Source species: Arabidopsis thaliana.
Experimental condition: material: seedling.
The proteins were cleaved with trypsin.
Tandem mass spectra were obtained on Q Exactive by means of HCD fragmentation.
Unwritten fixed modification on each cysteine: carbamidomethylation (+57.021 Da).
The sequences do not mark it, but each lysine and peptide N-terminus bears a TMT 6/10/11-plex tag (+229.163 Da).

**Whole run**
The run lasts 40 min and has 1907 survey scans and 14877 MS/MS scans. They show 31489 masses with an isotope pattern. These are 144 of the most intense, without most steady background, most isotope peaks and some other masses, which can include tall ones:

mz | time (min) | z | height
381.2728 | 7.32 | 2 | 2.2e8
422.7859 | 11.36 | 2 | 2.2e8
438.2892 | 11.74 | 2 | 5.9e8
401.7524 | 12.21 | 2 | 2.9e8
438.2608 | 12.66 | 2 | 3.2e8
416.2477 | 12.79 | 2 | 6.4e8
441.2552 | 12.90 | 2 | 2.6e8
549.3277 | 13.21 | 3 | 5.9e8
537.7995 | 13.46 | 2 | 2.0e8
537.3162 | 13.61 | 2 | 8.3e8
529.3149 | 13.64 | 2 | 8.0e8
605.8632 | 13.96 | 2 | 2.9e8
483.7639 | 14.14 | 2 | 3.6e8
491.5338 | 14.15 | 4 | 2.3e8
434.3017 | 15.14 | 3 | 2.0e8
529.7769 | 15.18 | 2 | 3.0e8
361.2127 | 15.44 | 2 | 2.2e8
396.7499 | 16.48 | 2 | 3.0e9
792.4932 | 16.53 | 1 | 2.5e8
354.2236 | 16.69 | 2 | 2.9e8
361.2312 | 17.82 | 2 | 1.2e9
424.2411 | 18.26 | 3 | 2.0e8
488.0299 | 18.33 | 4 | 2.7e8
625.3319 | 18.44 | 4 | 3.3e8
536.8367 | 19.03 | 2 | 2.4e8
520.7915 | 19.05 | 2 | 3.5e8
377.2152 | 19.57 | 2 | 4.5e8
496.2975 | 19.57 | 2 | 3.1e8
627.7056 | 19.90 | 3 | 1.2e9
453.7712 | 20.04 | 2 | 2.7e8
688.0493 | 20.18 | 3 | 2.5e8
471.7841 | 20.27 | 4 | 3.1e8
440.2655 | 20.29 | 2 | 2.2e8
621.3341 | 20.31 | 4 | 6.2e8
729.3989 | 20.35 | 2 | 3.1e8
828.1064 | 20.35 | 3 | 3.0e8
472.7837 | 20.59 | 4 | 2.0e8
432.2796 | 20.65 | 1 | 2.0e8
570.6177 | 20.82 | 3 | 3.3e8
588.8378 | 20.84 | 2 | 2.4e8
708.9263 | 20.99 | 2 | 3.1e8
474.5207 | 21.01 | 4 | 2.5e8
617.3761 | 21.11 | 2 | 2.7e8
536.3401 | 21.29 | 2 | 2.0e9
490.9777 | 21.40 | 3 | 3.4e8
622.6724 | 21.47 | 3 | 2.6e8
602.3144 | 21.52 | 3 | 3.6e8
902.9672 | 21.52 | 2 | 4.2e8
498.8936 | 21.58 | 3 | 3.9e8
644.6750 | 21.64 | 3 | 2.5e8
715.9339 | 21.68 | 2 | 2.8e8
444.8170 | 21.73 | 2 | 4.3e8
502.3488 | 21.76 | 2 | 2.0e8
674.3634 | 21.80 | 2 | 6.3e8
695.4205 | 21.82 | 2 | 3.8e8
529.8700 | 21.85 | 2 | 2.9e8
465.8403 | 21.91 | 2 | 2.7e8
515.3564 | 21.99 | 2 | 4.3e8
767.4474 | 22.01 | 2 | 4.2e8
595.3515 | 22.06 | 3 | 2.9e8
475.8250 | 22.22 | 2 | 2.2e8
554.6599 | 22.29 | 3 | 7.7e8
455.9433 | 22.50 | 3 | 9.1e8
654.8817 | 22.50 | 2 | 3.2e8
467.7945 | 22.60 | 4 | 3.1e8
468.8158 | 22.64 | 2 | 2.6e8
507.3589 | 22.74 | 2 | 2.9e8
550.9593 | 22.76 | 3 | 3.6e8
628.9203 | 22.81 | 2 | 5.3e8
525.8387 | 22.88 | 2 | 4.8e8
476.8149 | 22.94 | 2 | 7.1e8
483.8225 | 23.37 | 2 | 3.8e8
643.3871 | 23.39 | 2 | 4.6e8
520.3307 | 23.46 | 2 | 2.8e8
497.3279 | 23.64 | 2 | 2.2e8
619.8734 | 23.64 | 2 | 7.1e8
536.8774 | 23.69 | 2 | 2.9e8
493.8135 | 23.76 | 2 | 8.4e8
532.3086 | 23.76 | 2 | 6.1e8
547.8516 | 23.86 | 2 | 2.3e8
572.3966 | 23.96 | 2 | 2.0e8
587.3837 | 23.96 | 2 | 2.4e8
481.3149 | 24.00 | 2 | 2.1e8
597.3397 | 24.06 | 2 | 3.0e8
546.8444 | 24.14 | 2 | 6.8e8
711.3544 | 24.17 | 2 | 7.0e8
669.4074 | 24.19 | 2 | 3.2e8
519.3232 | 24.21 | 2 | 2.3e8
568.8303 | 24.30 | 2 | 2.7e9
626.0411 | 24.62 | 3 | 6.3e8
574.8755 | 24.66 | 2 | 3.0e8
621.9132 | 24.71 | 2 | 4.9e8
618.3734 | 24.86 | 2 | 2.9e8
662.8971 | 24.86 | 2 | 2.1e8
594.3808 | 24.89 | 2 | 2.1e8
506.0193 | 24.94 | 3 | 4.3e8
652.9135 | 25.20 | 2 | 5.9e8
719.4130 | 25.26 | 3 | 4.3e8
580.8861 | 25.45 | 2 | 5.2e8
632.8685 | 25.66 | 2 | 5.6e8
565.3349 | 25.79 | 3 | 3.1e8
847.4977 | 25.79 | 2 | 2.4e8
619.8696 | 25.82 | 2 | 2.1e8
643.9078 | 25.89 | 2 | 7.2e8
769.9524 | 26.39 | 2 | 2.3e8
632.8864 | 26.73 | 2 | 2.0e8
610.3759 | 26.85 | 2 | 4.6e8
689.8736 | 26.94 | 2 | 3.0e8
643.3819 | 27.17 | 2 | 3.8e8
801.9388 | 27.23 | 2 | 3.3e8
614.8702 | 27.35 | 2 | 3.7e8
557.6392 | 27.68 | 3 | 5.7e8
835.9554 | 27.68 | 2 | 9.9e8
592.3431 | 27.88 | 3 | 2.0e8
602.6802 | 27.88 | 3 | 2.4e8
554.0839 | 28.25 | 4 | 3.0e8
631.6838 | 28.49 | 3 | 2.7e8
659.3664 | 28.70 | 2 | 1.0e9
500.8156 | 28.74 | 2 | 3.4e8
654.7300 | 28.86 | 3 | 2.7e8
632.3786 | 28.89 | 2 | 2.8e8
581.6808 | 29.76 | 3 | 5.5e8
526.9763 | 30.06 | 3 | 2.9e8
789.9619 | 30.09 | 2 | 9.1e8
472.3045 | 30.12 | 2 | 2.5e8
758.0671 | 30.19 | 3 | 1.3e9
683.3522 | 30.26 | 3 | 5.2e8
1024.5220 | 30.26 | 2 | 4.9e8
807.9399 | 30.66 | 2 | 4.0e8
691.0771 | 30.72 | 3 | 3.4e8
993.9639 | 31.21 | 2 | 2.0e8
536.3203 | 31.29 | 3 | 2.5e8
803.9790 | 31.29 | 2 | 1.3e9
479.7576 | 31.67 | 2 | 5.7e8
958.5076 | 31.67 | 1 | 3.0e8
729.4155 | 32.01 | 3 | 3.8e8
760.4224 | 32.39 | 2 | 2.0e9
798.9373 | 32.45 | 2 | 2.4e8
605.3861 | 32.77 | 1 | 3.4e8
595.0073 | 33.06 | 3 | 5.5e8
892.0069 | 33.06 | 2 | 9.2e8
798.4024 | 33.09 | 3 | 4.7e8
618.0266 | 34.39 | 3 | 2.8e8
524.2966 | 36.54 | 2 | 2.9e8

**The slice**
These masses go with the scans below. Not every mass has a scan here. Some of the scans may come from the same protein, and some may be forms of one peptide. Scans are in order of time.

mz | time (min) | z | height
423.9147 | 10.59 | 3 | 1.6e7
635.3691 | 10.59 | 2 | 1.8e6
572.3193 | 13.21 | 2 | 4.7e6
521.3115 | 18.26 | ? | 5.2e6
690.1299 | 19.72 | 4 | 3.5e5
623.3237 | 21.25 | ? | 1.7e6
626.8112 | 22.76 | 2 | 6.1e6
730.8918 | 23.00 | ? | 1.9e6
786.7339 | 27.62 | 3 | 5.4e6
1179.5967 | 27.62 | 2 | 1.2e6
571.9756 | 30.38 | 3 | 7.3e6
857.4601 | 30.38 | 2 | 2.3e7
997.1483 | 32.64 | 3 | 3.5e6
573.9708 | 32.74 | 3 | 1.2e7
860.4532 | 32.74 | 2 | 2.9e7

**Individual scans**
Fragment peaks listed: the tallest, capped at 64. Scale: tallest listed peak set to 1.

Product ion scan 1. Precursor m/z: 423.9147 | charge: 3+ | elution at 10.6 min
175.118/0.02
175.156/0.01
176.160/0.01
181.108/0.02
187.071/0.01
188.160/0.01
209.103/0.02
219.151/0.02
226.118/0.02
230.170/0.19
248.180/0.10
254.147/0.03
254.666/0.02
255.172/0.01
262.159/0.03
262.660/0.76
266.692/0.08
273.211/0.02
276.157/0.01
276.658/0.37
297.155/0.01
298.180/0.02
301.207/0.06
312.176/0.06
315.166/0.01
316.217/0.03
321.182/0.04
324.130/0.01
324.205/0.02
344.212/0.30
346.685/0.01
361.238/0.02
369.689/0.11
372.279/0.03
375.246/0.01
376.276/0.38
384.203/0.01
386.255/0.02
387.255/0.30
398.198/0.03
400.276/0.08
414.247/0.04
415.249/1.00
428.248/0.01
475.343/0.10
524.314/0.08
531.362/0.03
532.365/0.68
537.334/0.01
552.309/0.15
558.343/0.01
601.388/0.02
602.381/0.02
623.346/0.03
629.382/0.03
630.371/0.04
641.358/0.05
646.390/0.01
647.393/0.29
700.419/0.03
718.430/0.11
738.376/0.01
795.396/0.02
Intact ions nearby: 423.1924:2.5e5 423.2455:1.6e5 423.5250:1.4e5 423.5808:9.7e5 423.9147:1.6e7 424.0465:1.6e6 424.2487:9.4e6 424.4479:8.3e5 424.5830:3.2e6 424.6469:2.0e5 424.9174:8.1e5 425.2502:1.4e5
Assigned peaks: 181.108 [internal-AH-CO], 187.071 [internal-AN(+0.98)], 209.103 [internal-AH], 230.170 [cleaved tag], 276.658 [b3^2+], 312.176 [b4^2+], 316.217 [a1], 324.130 [internal-HAN(+0.98)], 344.212 [b1], 369.689 [b5^2+], 376.276 [y1], 387.255 [a2], 398.198 [b6^2+], 415.249 [b2], 428.248 [y6^2+], 475.343 [y2], 524.314 [a3], 532.365 [y3], 552.309 [b3], 623.346 [b4], 629.382 [y4-H2O], 630.371 [y4-NH3], 647.393 [y4], 718.430 [y5], 738.376 [b5], 795.396 [b6]
Ranked matches:
1. NAHAN(+0.98)GVK (confidence 99%)
Protein: Glycine dehydrogenase (decarboxylating) 1, mitochondrial (GLDP1, Q94B78) (or a close relative)

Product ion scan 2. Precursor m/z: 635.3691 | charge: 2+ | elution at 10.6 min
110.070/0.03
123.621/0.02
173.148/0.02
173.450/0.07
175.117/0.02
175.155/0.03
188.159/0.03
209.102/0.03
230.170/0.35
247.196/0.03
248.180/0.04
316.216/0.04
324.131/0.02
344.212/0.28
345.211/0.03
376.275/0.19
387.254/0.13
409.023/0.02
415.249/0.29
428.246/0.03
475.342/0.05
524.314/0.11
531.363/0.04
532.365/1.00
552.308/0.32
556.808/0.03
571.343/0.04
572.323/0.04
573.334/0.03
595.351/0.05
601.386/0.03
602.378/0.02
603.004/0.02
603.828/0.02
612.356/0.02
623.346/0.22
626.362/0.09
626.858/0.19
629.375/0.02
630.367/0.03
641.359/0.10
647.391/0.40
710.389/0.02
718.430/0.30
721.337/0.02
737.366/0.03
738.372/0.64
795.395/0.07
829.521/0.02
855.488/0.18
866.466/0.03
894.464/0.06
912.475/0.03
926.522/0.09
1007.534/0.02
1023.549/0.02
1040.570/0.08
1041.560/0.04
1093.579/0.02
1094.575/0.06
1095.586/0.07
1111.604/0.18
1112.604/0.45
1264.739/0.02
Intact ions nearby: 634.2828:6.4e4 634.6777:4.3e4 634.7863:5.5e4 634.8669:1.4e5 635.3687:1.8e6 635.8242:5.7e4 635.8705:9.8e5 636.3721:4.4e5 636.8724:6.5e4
Same neutral mass as scan 1, in a different charge state and at about the same time. Recurring here: that scan's b5, b6, y1, y2, y3, y4, y5 and y6^2+.
Assigned peaks: 110.070 [imm(H)], 209.102 [internal-AH], 230.170 [cleaved tag], 316.216 [a1], 324.131 [internal-HAN(+0.98)], 344.212 [b1], 376.275 [y1], 387.254 [a2], 415.249 [b2], 428.246 [y6^2+], 475.342 [y2], 524.314 [a3], 532.365 [y3], 552.308 [b3], 595.351 [a4], 623.346 [b4], 626.362 [parent-H2O^2+], 626.858 [parent-NH3^2+], 630.367 [y4-NH3], 647.391 [y4], 718.430 [y5], 738.372 [b5], 795.395 [b6], 855.488 [y6], 866.466 [a7], 894.464 [b7], 926.522 [y7]
Ranked matches:
1. NAHAN(+0.98)GVK (confidence 99%)
Protein: Glycine dehydrogenase (decarboxylating) 1, mitochondrial (GLDP1, Q94B78) (or a close relative)

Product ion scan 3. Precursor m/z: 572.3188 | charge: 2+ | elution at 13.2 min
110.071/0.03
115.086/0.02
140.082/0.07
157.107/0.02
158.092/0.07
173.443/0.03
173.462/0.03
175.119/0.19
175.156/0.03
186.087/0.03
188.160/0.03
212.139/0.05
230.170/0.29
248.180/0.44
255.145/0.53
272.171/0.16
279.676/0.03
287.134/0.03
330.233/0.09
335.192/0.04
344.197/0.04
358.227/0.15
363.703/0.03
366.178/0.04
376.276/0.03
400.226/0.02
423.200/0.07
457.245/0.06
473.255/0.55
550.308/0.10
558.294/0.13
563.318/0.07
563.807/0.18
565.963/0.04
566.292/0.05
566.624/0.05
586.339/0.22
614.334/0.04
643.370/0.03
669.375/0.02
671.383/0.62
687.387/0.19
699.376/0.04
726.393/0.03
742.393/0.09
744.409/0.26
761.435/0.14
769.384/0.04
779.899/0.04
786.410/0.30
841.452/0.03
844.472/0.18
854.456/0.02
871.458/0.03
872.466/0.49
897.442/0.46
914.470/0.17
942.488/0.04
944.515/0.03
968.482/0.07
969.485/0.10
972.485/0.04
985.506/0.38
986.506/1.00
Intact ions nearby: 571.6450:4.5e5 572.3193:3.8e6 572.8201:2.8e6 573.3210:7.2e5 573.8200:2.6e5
Assigned peaks: 157.107 [y1-H2O], 158.092 [y1-NH3], 175.119 [y1], 186.087 [internal-GQ], 230.170 [cleaved tag], 255.145 [y2-NH3], 272.171 [y2], 287.134 [internal-TGQ], 330.233 [a1], 358.227 [b1], 400.226 [y3], 473.255 [b2], 558.294 [y5], 563.318 [parent-H2O^2+], 563.807 [parent-NH3^2+], 586.339 [b3], 669.375 [b4-H2O], 671.383 [y6], 687.387 [b4], 726.393 [b5-H2O], 744.409 [b5], 769.384 [y7-NH3], 786.410 [y7], 844.472 [a6], 854.456 [b6-H2O], 872.466 [b6]
Ranked matches:
1. QDITGQPR (confidence 99%)
Protein: Heat shock 70 kDa protein 2 (HSP70-2, P22954)

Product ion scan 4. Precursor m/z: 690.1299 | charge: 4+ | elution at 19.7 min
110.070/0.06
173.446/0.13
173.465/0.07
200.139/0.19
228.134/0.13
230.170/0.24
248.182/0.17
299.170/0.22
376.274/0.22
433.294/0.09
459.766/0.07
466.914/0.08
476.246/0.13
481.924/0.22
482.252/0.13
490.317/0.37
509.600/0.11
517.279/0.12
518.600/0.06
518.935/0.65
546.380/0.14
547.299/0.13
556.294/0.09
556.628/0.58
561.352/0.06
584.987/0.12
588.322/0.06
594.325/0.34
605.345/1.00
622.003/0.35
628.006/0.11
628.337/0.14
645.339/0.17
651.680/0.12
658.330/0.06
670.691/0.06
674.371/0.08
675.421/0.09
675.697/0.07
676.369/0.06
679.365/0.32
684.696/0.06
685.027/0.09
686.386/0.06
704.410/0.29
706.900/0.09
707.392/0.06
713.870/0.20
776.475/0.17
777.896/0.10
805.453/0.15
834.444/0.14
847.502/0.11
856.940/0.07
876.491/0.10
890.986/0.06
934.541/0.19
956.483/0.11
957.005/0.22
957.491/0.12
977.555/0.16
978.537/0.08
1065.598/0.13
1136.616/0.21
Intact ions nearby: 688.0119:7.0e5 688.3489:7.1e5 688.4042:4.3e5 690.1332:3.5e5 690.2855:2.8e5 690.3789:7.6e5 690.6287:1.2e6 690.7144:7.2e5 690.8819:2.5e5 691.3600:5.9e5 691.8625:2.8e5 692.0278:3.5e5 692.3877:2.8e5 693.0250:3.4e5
Assigned peaks: 110.070 [imm(H)], 230.170 [cleaved tag], 376.274 [y1], 433.294 [y2], 476.246 [b10^3+], 490.317 [y3], 517.279 [b3], 518.935 [b11^3+], 556.294 [b4-H2O], 556.628 [b12^3+], 588.322 [y4-NH3], 594.325 [b13^3+], 605.345 [y4], 628.006 [b14^3+], 628.337 [b14^3+ 13C], 645.339 [b9^2+], 651.680 [b15^3+], 704.410 [y5], 713.870 [b10^2+], 777.896 [b11^2+], 805.453 [y6], 834.444 [b12^2+], 876.491 [y7], 890.986 [b13^2+], 977.555 [y8]
Ranked matches:
1. TADGDEGGKHQLITATVN(+0.98)GGK (confidence 99%)
Protein: Oxygen-evolving enhancer protein 2-1, chloroplastic (PSBP1, Q42029) (or a close relative)

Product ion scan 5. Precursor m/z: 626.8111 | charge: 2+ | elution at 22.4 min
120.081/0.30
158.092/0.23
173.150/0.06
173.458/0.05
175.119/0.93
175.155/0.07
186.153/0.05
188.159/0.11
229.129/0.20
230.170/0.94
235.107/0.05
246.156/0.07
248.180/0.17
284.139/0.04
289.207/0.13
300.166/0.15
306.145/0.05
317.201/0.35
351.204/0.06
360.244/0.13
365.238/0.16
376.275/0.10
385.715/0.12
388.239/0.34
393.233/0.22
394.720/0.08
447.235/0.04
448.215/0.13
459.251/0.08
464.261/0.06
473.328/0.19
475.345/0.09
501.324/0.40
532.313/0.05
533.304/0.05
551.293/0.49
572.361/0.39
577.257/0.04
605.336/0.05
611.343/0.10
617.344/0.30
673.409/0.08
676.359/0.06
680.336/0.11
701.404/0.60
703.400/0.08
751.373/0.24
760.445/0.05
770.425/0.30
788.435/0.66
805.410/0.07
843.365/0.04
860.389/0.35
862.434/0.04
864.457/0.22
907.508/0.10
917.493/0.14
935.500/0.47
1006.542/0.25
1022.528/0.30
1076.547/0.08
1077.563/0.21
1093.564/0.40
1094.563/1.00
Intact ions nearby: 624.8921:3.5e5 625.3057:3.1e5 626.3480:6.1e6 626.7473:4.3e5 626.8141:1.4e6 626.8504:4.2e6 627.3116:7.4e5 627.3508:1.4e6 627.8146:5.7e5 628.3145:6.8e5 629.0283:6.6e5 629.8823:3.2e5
Assigned peaks: 158.092 [y1-NH3], 175.119 [y1], 230.170 [cleaved tag], 365.238 [a1], 393.233 [b1], 448.215 [y4], 577.257 [y5], 676.359 [b3], 805.410 [b4], 843.365 [y7-NH3], 860.389 [y7], 862.434 [b5]
Ranked matches:
1. YPWEGSER (confidence 99%)
Protein: Eukaryotic translation initiation factor 2 subunit beta (EIF2B, Q41969)
Likely interfering peptide: SALAESFAAR [z=2] - 246.156 [y2], 388.239 [b2], 464.261 [y4], 501.324 [b3], 551.293 [y5], 572.361 [b4], 680.336 [y6], 701.404 [b5], 751.373 [y7], 788.435 [b6], 864.457 [y8], 935.500 [b7], 1006.542 [b8]

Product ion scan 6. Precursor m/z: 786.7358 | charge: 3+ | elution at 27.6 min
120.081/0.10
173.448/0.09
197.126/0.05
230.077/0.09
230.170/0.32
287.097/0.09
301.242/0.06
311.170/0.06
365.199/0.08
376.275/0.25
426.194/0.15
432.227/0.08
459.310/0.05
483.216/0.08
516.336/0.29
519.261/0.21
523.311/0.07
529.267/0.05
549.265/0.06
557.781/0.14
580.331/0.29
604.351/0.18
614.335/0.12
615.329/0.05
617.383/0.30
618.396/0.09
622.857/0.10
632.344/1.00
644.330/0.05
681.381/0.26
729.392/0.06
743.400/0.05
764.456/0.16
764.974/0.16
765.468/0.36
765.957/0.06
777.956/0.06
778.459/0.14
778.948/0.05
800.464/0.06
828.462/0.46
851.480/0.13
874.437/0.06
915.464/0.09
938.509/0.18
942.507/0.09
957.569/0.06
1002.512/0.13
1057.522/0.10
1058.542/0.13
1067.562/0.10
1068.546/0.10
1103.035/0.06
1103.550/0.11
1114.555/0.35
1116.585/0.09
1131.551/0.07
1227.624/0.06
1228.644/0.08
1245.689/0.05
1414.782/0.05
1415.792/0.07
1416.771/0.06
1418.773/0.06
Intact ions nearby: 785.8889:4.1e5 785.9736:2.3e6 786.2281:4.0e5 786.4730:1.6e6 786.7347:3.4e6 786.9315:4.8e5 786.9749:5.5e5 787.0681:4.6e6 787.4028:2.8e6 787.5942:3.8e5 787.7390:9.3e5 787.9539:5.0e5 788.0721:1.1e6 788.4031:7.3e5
Assigned peaks: 120.081 [imm(F)], 197.126 [internal-PV], 230.077 [internal-ND], 230.170 [cleaved tag], 287.097 [internal-NDG], 311.170 [internal-PVN], 376.275 [y1], 426.194 [internal-PVND], 432.227 [b2], 459.310 [y2-CH4SO], 483.216 [internal-PVNDG], 516.336 [y3-CH4SO], 519.261 [b3], 523.311 [y2], 580.331 [y3], 604.351 [a4], 614.335 [b4-H2O], 617.383 [y4-CH4SO], 632.344 [b4], 681.381 [y4], 729.392 [b5], 800.464 [a6], 828.462 [b6], 851.480 [y6-CH4SO], 938.509 [y7-CH4SO], 942.507 [b7], 1002.512 [y7], 1057.522 [b8], 1114.555 [b9], 1131.551 [y8], 1227.624 [b10]
Ranked matches:
1. SDSLPVNDGLESSFTGM(+15.99)K (confidence 99%)
Protein: Eukaryotic translation initiation factor 2 subunit beta (EIF2B, Q41969)

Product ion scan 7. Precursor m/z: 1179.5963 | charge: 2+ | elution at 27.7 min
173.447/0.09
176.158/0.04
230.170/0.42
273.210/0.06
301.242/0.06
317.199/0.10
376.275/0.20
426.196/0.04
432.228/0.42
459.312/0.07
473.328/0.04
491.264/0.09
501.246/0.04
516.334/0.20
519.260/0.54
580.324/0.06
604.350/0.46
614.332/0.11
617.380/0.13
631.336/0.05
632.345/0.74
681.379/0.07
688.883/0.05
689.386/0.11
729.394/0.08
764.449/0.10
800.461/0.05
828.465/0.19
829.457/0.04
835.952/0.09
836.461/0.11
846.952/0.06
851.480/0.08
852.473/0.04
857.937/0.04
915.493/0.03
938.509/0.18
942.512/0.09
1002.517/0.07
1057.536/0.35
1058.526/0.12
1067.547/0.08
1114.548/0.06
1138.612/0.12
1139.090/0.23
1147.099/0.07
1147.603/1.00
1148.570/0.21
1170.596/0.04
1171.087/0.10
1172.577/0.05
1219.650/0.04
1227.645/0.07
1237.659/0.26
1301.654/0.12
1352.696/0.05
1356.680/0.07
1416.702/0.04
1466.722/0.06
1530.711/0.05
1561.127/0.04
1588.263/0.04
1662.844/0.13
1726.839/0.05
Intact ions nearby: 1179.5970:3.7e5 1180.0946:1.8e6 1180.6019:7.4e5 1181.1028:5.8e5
The same neutral mass as scan 6, at another charge and at about the same time. Recurring here: that scan's b7, b8, b9, b10, y1, y3, y4 and y7.
Assigned peaks: 230.170 [cleaved tag], 317.199 [b1], 376.275 [y1], 426.196 [internal-PVND], 432.228 [b2], 459.312 [y2-CH4SO], 491.264 [a3], 501.246 [b3-H2O], 516.334 [y3-CH4SO], 519.260 [b3], 580.324 [y3], 604.350 [a4], 614.332 [b4-H2O], 617.380 [y4-CH4SO], 632.345 [b4], 681.379 [y4], 729.394 [b5], 764.449 [y5-CH4SO], 828.465 [b6], 851.480 [y6-CH4SO], 915.493 [y6], 938.509 [y7-CH4SO], 942.512 [b7], 1002.517 [y7], 1057.536 [b8], 1114.548 [b9], 1147.603 [parent-CH4SO^2+], 1170.596 [parent-H2O^2+], 1171.087 [parent-NH3^2+], 1227.645 [b10], 1237.659 [y10-CH4SO], 1301.654 [y10], 1356.680 [b11], 1416.702 [y11], 1466.722 [y12-CH4SO], 1530.711 [y12], 1662.844 [y14-CH4SO], 1726.839 [y14]
Ranked matches:
1. SDSLPVNDGLESSFTGM(+15.99)K (confidence 99%)
Protein: Eukaryotic translation initiation factor 2 subunit beta (EIF2B, Q41969)

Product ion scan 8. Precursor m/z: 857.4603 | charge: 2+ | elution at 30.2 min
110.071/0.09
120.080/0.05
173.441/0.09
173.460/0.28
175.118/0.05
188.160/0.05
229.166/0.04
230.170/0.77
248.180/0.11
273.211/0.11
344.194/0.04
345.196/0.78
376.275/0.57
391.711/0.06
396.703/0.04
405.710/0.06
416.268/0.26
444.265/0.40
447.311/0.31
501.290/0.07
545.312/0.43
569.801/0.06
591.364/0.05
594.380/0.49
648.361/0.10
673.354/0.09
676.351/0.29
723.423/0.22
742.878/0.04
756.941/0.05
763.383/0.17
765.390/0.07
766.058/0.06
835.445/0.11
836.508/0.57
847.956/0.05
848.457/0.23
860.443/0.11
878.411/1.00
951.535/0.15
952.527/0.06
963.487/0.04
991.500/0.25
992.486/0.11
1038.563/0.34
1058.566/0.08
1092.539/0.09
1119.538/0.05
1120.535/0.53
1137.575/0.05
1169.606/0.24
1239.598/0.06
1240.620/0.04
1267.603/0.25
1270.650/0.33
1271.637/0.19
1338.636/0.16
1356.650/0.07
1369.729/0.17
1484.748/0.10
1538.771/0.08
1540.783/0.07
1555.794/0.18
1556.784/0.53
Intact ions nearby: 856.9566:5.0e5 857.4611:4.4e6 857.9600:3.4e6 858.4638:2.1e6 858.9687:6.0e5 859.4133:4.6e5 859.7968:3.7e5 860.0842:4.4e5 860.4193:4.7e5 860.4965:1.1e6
Assigned peaks: 120.080 [imm(F)], 230.170 [cleaved tag], 345.196 [b1], 376.275 [y1], 416.268 [a2], 444.265 [b2], 447.311 [y2], 545.312 [b3], 594.380 [y3], 648.361 [a4], 676.351 [b4], 723.423 [y4], 763.383 [b5], 836.508 [y5], 848.457 [parent-H2O^2+], 878.411 [b6], 951.535 [y6], 991.500 [b7], 1038.563 [y7], 1092.539 [a8], 1120.535 [b8], 1169.606 [y8], 1267.603 [b9], 1270.650 [y9], 1338.636 [b10], 1369.729 [y10]
Ranked matches:
1. DVTMSDLEFAK (confidence 99%)
Protein: ATP-dependent zinc metalloprotease FTSH 4, mitochondrial (FTSH4, O80983)

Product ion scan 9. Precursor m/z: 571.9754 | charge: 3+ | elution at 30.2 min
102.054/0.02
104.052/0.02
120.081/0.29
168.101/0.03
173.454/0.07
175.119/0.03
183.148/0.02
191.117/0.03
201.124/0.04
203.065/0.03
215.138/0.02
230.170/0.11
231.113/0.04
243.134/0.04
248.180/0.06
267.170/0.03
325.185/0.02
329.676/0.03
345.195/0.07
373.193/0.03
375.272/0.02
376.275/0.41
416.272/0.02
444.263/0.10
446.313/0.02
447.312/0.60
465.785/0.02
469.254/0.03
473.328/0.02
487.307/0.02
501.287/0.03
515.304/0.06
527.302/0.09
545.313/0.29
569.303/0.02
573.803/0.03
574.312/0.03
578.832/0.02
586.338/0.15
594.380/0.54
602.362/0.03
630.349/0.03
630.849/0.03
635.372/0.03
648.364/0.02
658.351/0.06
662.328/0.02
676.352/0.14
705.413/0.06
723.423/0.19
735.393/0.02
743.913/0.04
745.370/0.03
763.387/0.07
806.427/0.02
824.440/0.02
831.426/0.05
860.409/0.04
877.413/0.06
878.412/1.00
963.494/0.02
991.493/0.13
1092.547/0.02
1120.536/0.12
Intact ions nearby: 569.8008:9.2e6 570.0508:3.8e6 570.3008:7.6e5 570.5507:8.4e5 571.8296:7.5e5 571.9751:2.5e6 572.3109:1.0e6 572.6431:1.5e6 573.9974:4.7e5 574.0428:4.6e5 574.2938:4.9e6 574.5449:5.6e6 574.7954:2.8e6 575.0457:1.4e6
Same neutral mass as scan 8, at another charge and at about the same time. Recurring here: that scan's b5, b6, b7, b8, y1, y2, y3 and y4.
Assigned peaks: 102.054 [imm(E)], 104.052 [imm(M)], 120.081 [imm(F)], 201.124 [internal-VT], 203.065 [internal-SD], 215.138 [internal-LE-CO], 230.170 [cleaved tag], 243.134 [internal-LE], 345.195 [b1], 376.275 [y1], 416.272 [a2], 444.263 [b2], 447.312 [y2], 527.302 [b3-H2O], 545.313 [b3], 594.380 [y3], 676.352 [b4], 705.413 [y4-H2O], 723.423 [y4], 735.393 [a5], 745.370 [b5-H2O], 763.387 [b5], 878.412 [b6], 963.494 [a7], 991.493 [b7], 1092.547 [a8], 1120.536 [b8]
Ranked matches:
1. DVTMSDLEFAK (confidence 99%)
Protein: ATP-dependent zinc metalloprotease FTSH 4, mitochondrial (FTSH4, O80983)

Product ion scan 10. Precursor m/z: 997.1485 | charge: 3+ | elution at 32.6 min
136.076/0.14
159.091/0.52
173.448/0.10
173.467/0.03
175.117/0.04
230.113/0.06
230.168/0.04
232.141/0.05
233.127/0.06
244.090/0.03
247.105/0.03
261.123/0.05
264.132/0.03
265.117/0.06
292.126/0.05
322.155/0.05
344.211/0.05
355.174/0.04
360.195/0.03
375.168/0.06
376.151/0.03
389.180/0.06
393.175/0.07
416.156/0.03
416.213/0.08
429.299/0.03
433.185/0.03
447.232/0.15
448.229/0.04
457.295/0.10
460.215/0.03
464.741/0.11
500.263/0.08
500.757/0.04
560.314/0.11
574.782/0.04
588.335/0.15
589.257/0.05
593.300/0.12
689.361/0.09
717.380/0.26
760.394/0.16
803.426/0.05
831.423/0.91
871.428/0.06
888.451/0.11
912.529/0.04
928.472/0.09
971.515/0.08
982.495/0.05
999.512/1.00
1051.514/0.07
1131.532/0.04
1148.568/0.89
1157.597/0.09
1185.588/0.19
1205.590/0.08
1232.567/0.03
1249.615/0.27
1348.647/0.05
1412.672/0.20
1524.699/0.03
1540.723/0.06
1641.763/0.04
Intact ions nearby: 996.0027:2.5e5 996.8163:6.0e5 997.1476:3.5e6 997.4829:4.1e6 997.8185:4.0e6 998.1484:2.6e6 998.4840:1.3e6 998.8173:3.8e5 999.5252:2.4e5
Assigned peaks: 136.076 [imm(Y)], 159.091 [imm(W)], 175.117 [y1], 230.113 [internal-TQ], 230.168 [cleaved tag], 232.141 [y2], 233.127 [internal-PY-CO], 244.090 [internal-EN], 247.105 [internal-YT-H2O], 261.123 [internal-PY], 264.132 [internal-QY-CO], 265.117 [internal-YT], 292.126 [internal-QY], 344.211 [b1], 355.174 [internal-PAW], 360.195 [y3], 375.168 [internal-YTQ-H2O], 389.180 [internal-PYQ], 393.175 [internal-YTQ], 429.299 [a2], 447.232 [y4], 457.295 [b2], 460.215 [internal-PYQA], 560.314 [y5], 574.782 [y10^2+], 588.335 [b3], 589.257 [internal-PYQAE], 689.361 [y6], 717.380 [b4], 760.394 [y7], 803.426 [a5], 831.423 [b5], 871.428 [y8-NH3], 888.451 [y8], 928.472 [b6], 971.515 [a7], 982.495 [b7-NH3], 999.512 [b7], 1051.514 [y9], 1131.532 [y10-NH3], 1148.568 [y10], 1157.597 [a8], 1185.588 [b8], 1232.567 [y11-NH3], 1249.615 [y11], 1348.647 [b9], 1412.672 [y12], 1540.723 [y13], 1641.763 [y14]
Ranked matches:
1. NIMENPAWYTQYTPYQAEISQGR (confidence 99%)
Protein: Glycine dehydrogenase (decarboxylating) 1, mitochondrial (GLDP1, Q94B78) (or a close relative)

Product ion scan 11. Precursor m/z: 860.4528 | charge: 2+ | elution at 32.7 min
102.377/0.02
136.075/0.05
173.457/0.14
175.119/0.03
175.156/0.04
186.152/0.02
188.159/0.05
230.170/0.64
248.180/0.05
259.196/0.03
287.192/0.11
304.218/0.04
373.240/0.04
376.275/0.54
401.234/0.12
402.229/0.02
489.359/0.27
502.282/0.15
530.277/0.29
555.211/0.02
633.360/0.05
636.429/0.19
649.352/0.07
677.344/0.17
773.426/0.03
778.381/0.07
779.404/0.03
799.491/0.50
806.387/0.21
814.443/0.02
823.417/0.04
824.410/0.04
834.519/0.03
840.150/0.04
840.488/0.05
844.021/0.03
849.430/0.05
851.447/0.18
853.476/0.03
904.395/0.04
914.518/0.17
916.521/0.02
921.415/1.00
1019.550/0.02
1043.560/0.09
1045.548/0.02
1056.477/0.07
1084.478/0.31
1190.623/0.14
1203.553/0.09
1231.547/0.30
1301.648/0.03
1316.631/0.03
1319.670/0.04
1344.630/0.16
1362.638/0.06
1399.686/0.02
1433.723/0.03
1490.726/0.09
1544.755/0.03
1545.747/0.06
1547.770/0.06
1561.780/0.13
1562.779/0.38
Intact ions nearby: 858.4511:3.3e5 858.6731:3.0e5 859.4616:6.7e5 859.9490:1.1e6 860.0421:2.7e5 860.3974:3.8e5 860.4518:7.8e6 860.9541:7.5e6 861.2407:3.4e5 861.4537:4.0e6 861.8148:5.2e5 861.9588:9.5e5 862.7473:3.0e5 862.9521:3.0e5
Assigned peaks: 136.075 [imm(Y)], 230.170 [cleaved tag], 259.196 [a1], 287.192 [b1], 373.240 [a2], 376.275 [y1], 401.234 [b2], 489.359 [y2], 502.282 [a3], 530.277 [b3], 555.211 [internal-FEDY], 636.429 [y3], 649.352 [a4], 677.344 [b4], 799.491 [y4], 806.387 [b5], 851.447 [parent-H2O^2+], 904.395 [b6-NH3], 914.518 [y5], 921.415 [b6], 1043.560 [y6], 1056.477 [a7], 1084.478 [b7], 1190.623 [y7], 1203.553 [a8], 1231.547 [b8], 1316.631 [a9], 1319.670 [y8], 1344.630 [b9], 1433.723 [y9]
Ranked matches:
1. GNEFEDYFLK (confidence 99%)
Protein: DEAD-box ATP-dependent RNA helicase 12 (RH12, Q9M2E0) (or a close relative)

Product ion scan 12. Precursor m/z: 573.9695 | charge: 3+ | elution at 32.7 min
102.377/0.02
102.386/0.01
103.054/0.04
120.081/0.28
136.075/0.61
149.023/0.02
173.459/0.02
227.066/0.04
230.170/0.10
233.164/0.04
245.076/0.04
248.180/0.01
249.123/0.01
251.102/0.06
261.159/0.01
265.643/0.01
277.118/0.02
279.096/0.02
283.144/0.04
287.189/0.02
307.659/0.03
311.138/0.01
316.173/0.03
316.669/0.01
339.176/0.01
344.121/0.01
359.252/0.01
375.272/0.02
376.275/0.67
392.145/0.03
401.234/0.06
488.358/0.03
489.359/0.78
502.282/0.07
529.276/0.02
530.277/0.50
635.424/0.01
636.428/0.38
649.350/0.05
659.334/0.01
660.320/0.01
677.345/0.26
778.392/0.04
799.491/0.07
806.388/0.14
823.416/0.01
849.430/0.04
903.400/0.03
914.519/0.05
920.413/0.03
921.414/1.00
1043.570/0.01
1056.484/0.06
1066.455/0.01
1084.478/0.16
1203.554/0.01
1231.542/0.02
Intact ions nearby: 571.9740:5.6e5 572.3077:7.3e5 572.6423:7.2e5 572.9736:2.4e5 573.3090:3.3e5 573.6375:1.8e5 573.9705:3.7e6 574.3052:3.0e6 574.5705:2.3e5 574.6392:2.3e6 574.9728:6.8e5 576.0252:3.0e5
Same neutral mass as scan 11, at another charge and at about the same time. Recurring here: that scan's b6, b7, b8, y1, y2, y3, y4 and y5.
Assigned peaks: 120.081 [imm(F)], 136.075 [imm(Y)], 227.066 [internal-ED-H2O], 230.170 [cleaved tag], 233.164 [internal-FL-CO], 245.076 [internal-ED], 249.123 [internal-EF-CO], 251.102 [internal-DY-CO], 261.159 [internal-FL], 277.118 [internal-EF], 279.096 [internal-DY], 283.144 [internal-YF-CO], 287.189 [b1], 311.138 [internal-YF], 359.252 [y1-NH3], 376.275 [y1], 392.145 [internal-FED], 401.234 [b2], 489.359 [y2], 502.282 [a3], 530.277 [b3], 636.428 [y3], 649.350 [a4], 659.334 [b4-H2O], 660.320 [b4-NH3], 677.345 [b4], 778.392 [a5], 799.491 [y4], 806.388 [b5], 903.400 [b6-H2O], 914.519 [y5], 921.414 [b6], 1056.484 [a7], 1084.478 [b7], 1203.554 [a8], 1231.542 [b8]
Ranked matches:
1. GNEFEDYFLK (confidence 99%)
Protein: DEAD-box ATP-dependent RNA helicase 12 (RH12, Q9M2E0) (or a close relative)

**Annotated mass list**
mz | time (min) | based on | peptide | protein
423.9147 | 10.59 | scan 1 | NAHAN(+0.98)GVK | GLDP1 (or a close relative)
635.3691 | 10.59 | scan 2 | NAHAN(+0.98)GVK | GLDP1 (or a close relative)
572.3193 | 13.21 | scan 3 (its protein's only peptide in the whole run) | QDITGQPR | HSP70-2 (rests on one peptide)
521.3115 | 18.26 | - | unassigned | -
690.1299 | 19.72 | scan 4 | TADGDEGGKHQLITATVN(+0.98)GGK | PSBP1 (or a close relative)
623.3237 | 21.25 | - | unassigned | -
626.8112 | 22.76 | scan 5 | YPWEGSER | EIF2B
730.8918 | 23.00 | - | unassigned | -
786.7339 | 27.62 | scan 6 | SDSLPVNDGLESSFTGM(+15.99)K | EIF2B
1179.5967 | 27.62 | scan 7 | SDSLPVNDGLESSFTGM(+15.99)K | EIF2B
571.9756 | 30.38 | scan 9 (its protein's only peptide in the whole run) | DVTMSDLEFAK | FTSH4 (rests on one peptide)
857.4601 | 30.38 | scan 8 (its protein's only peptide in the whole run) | DVTMSDLEFAK | FTSH4 (rests on one peptide)
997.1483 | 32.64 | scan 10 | NIMENPAWYTQYTPYQAEISQGR | GLDP1 (or a close relative)
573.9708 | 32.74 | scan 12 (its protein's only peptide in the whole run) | GNEFEDYFLK | RH12 (or a close relative) (rests on one peptide)
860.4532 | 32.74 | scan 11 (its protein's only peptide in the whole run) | GNEFEDYFLK | RH12 (or a close relative) (rests on one peptide)

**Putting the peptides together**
- Scans 1, 2 and 10: 2 peptides of Glycine dehydrogenase (decarboxylating) 1, mitochondrial (GLDP1, Q94B78). These scans cover residues 168-190 and 302-309 of its 1037 residues. Each could also come from a close relative.
- Scans 5, 6 and 7: 2 peptides of Eukaryotic translation initiation factor 2 subunit beta (EIF2B, Q41969). These scans cover residues 47-64 and 107-114 of its 268 residues.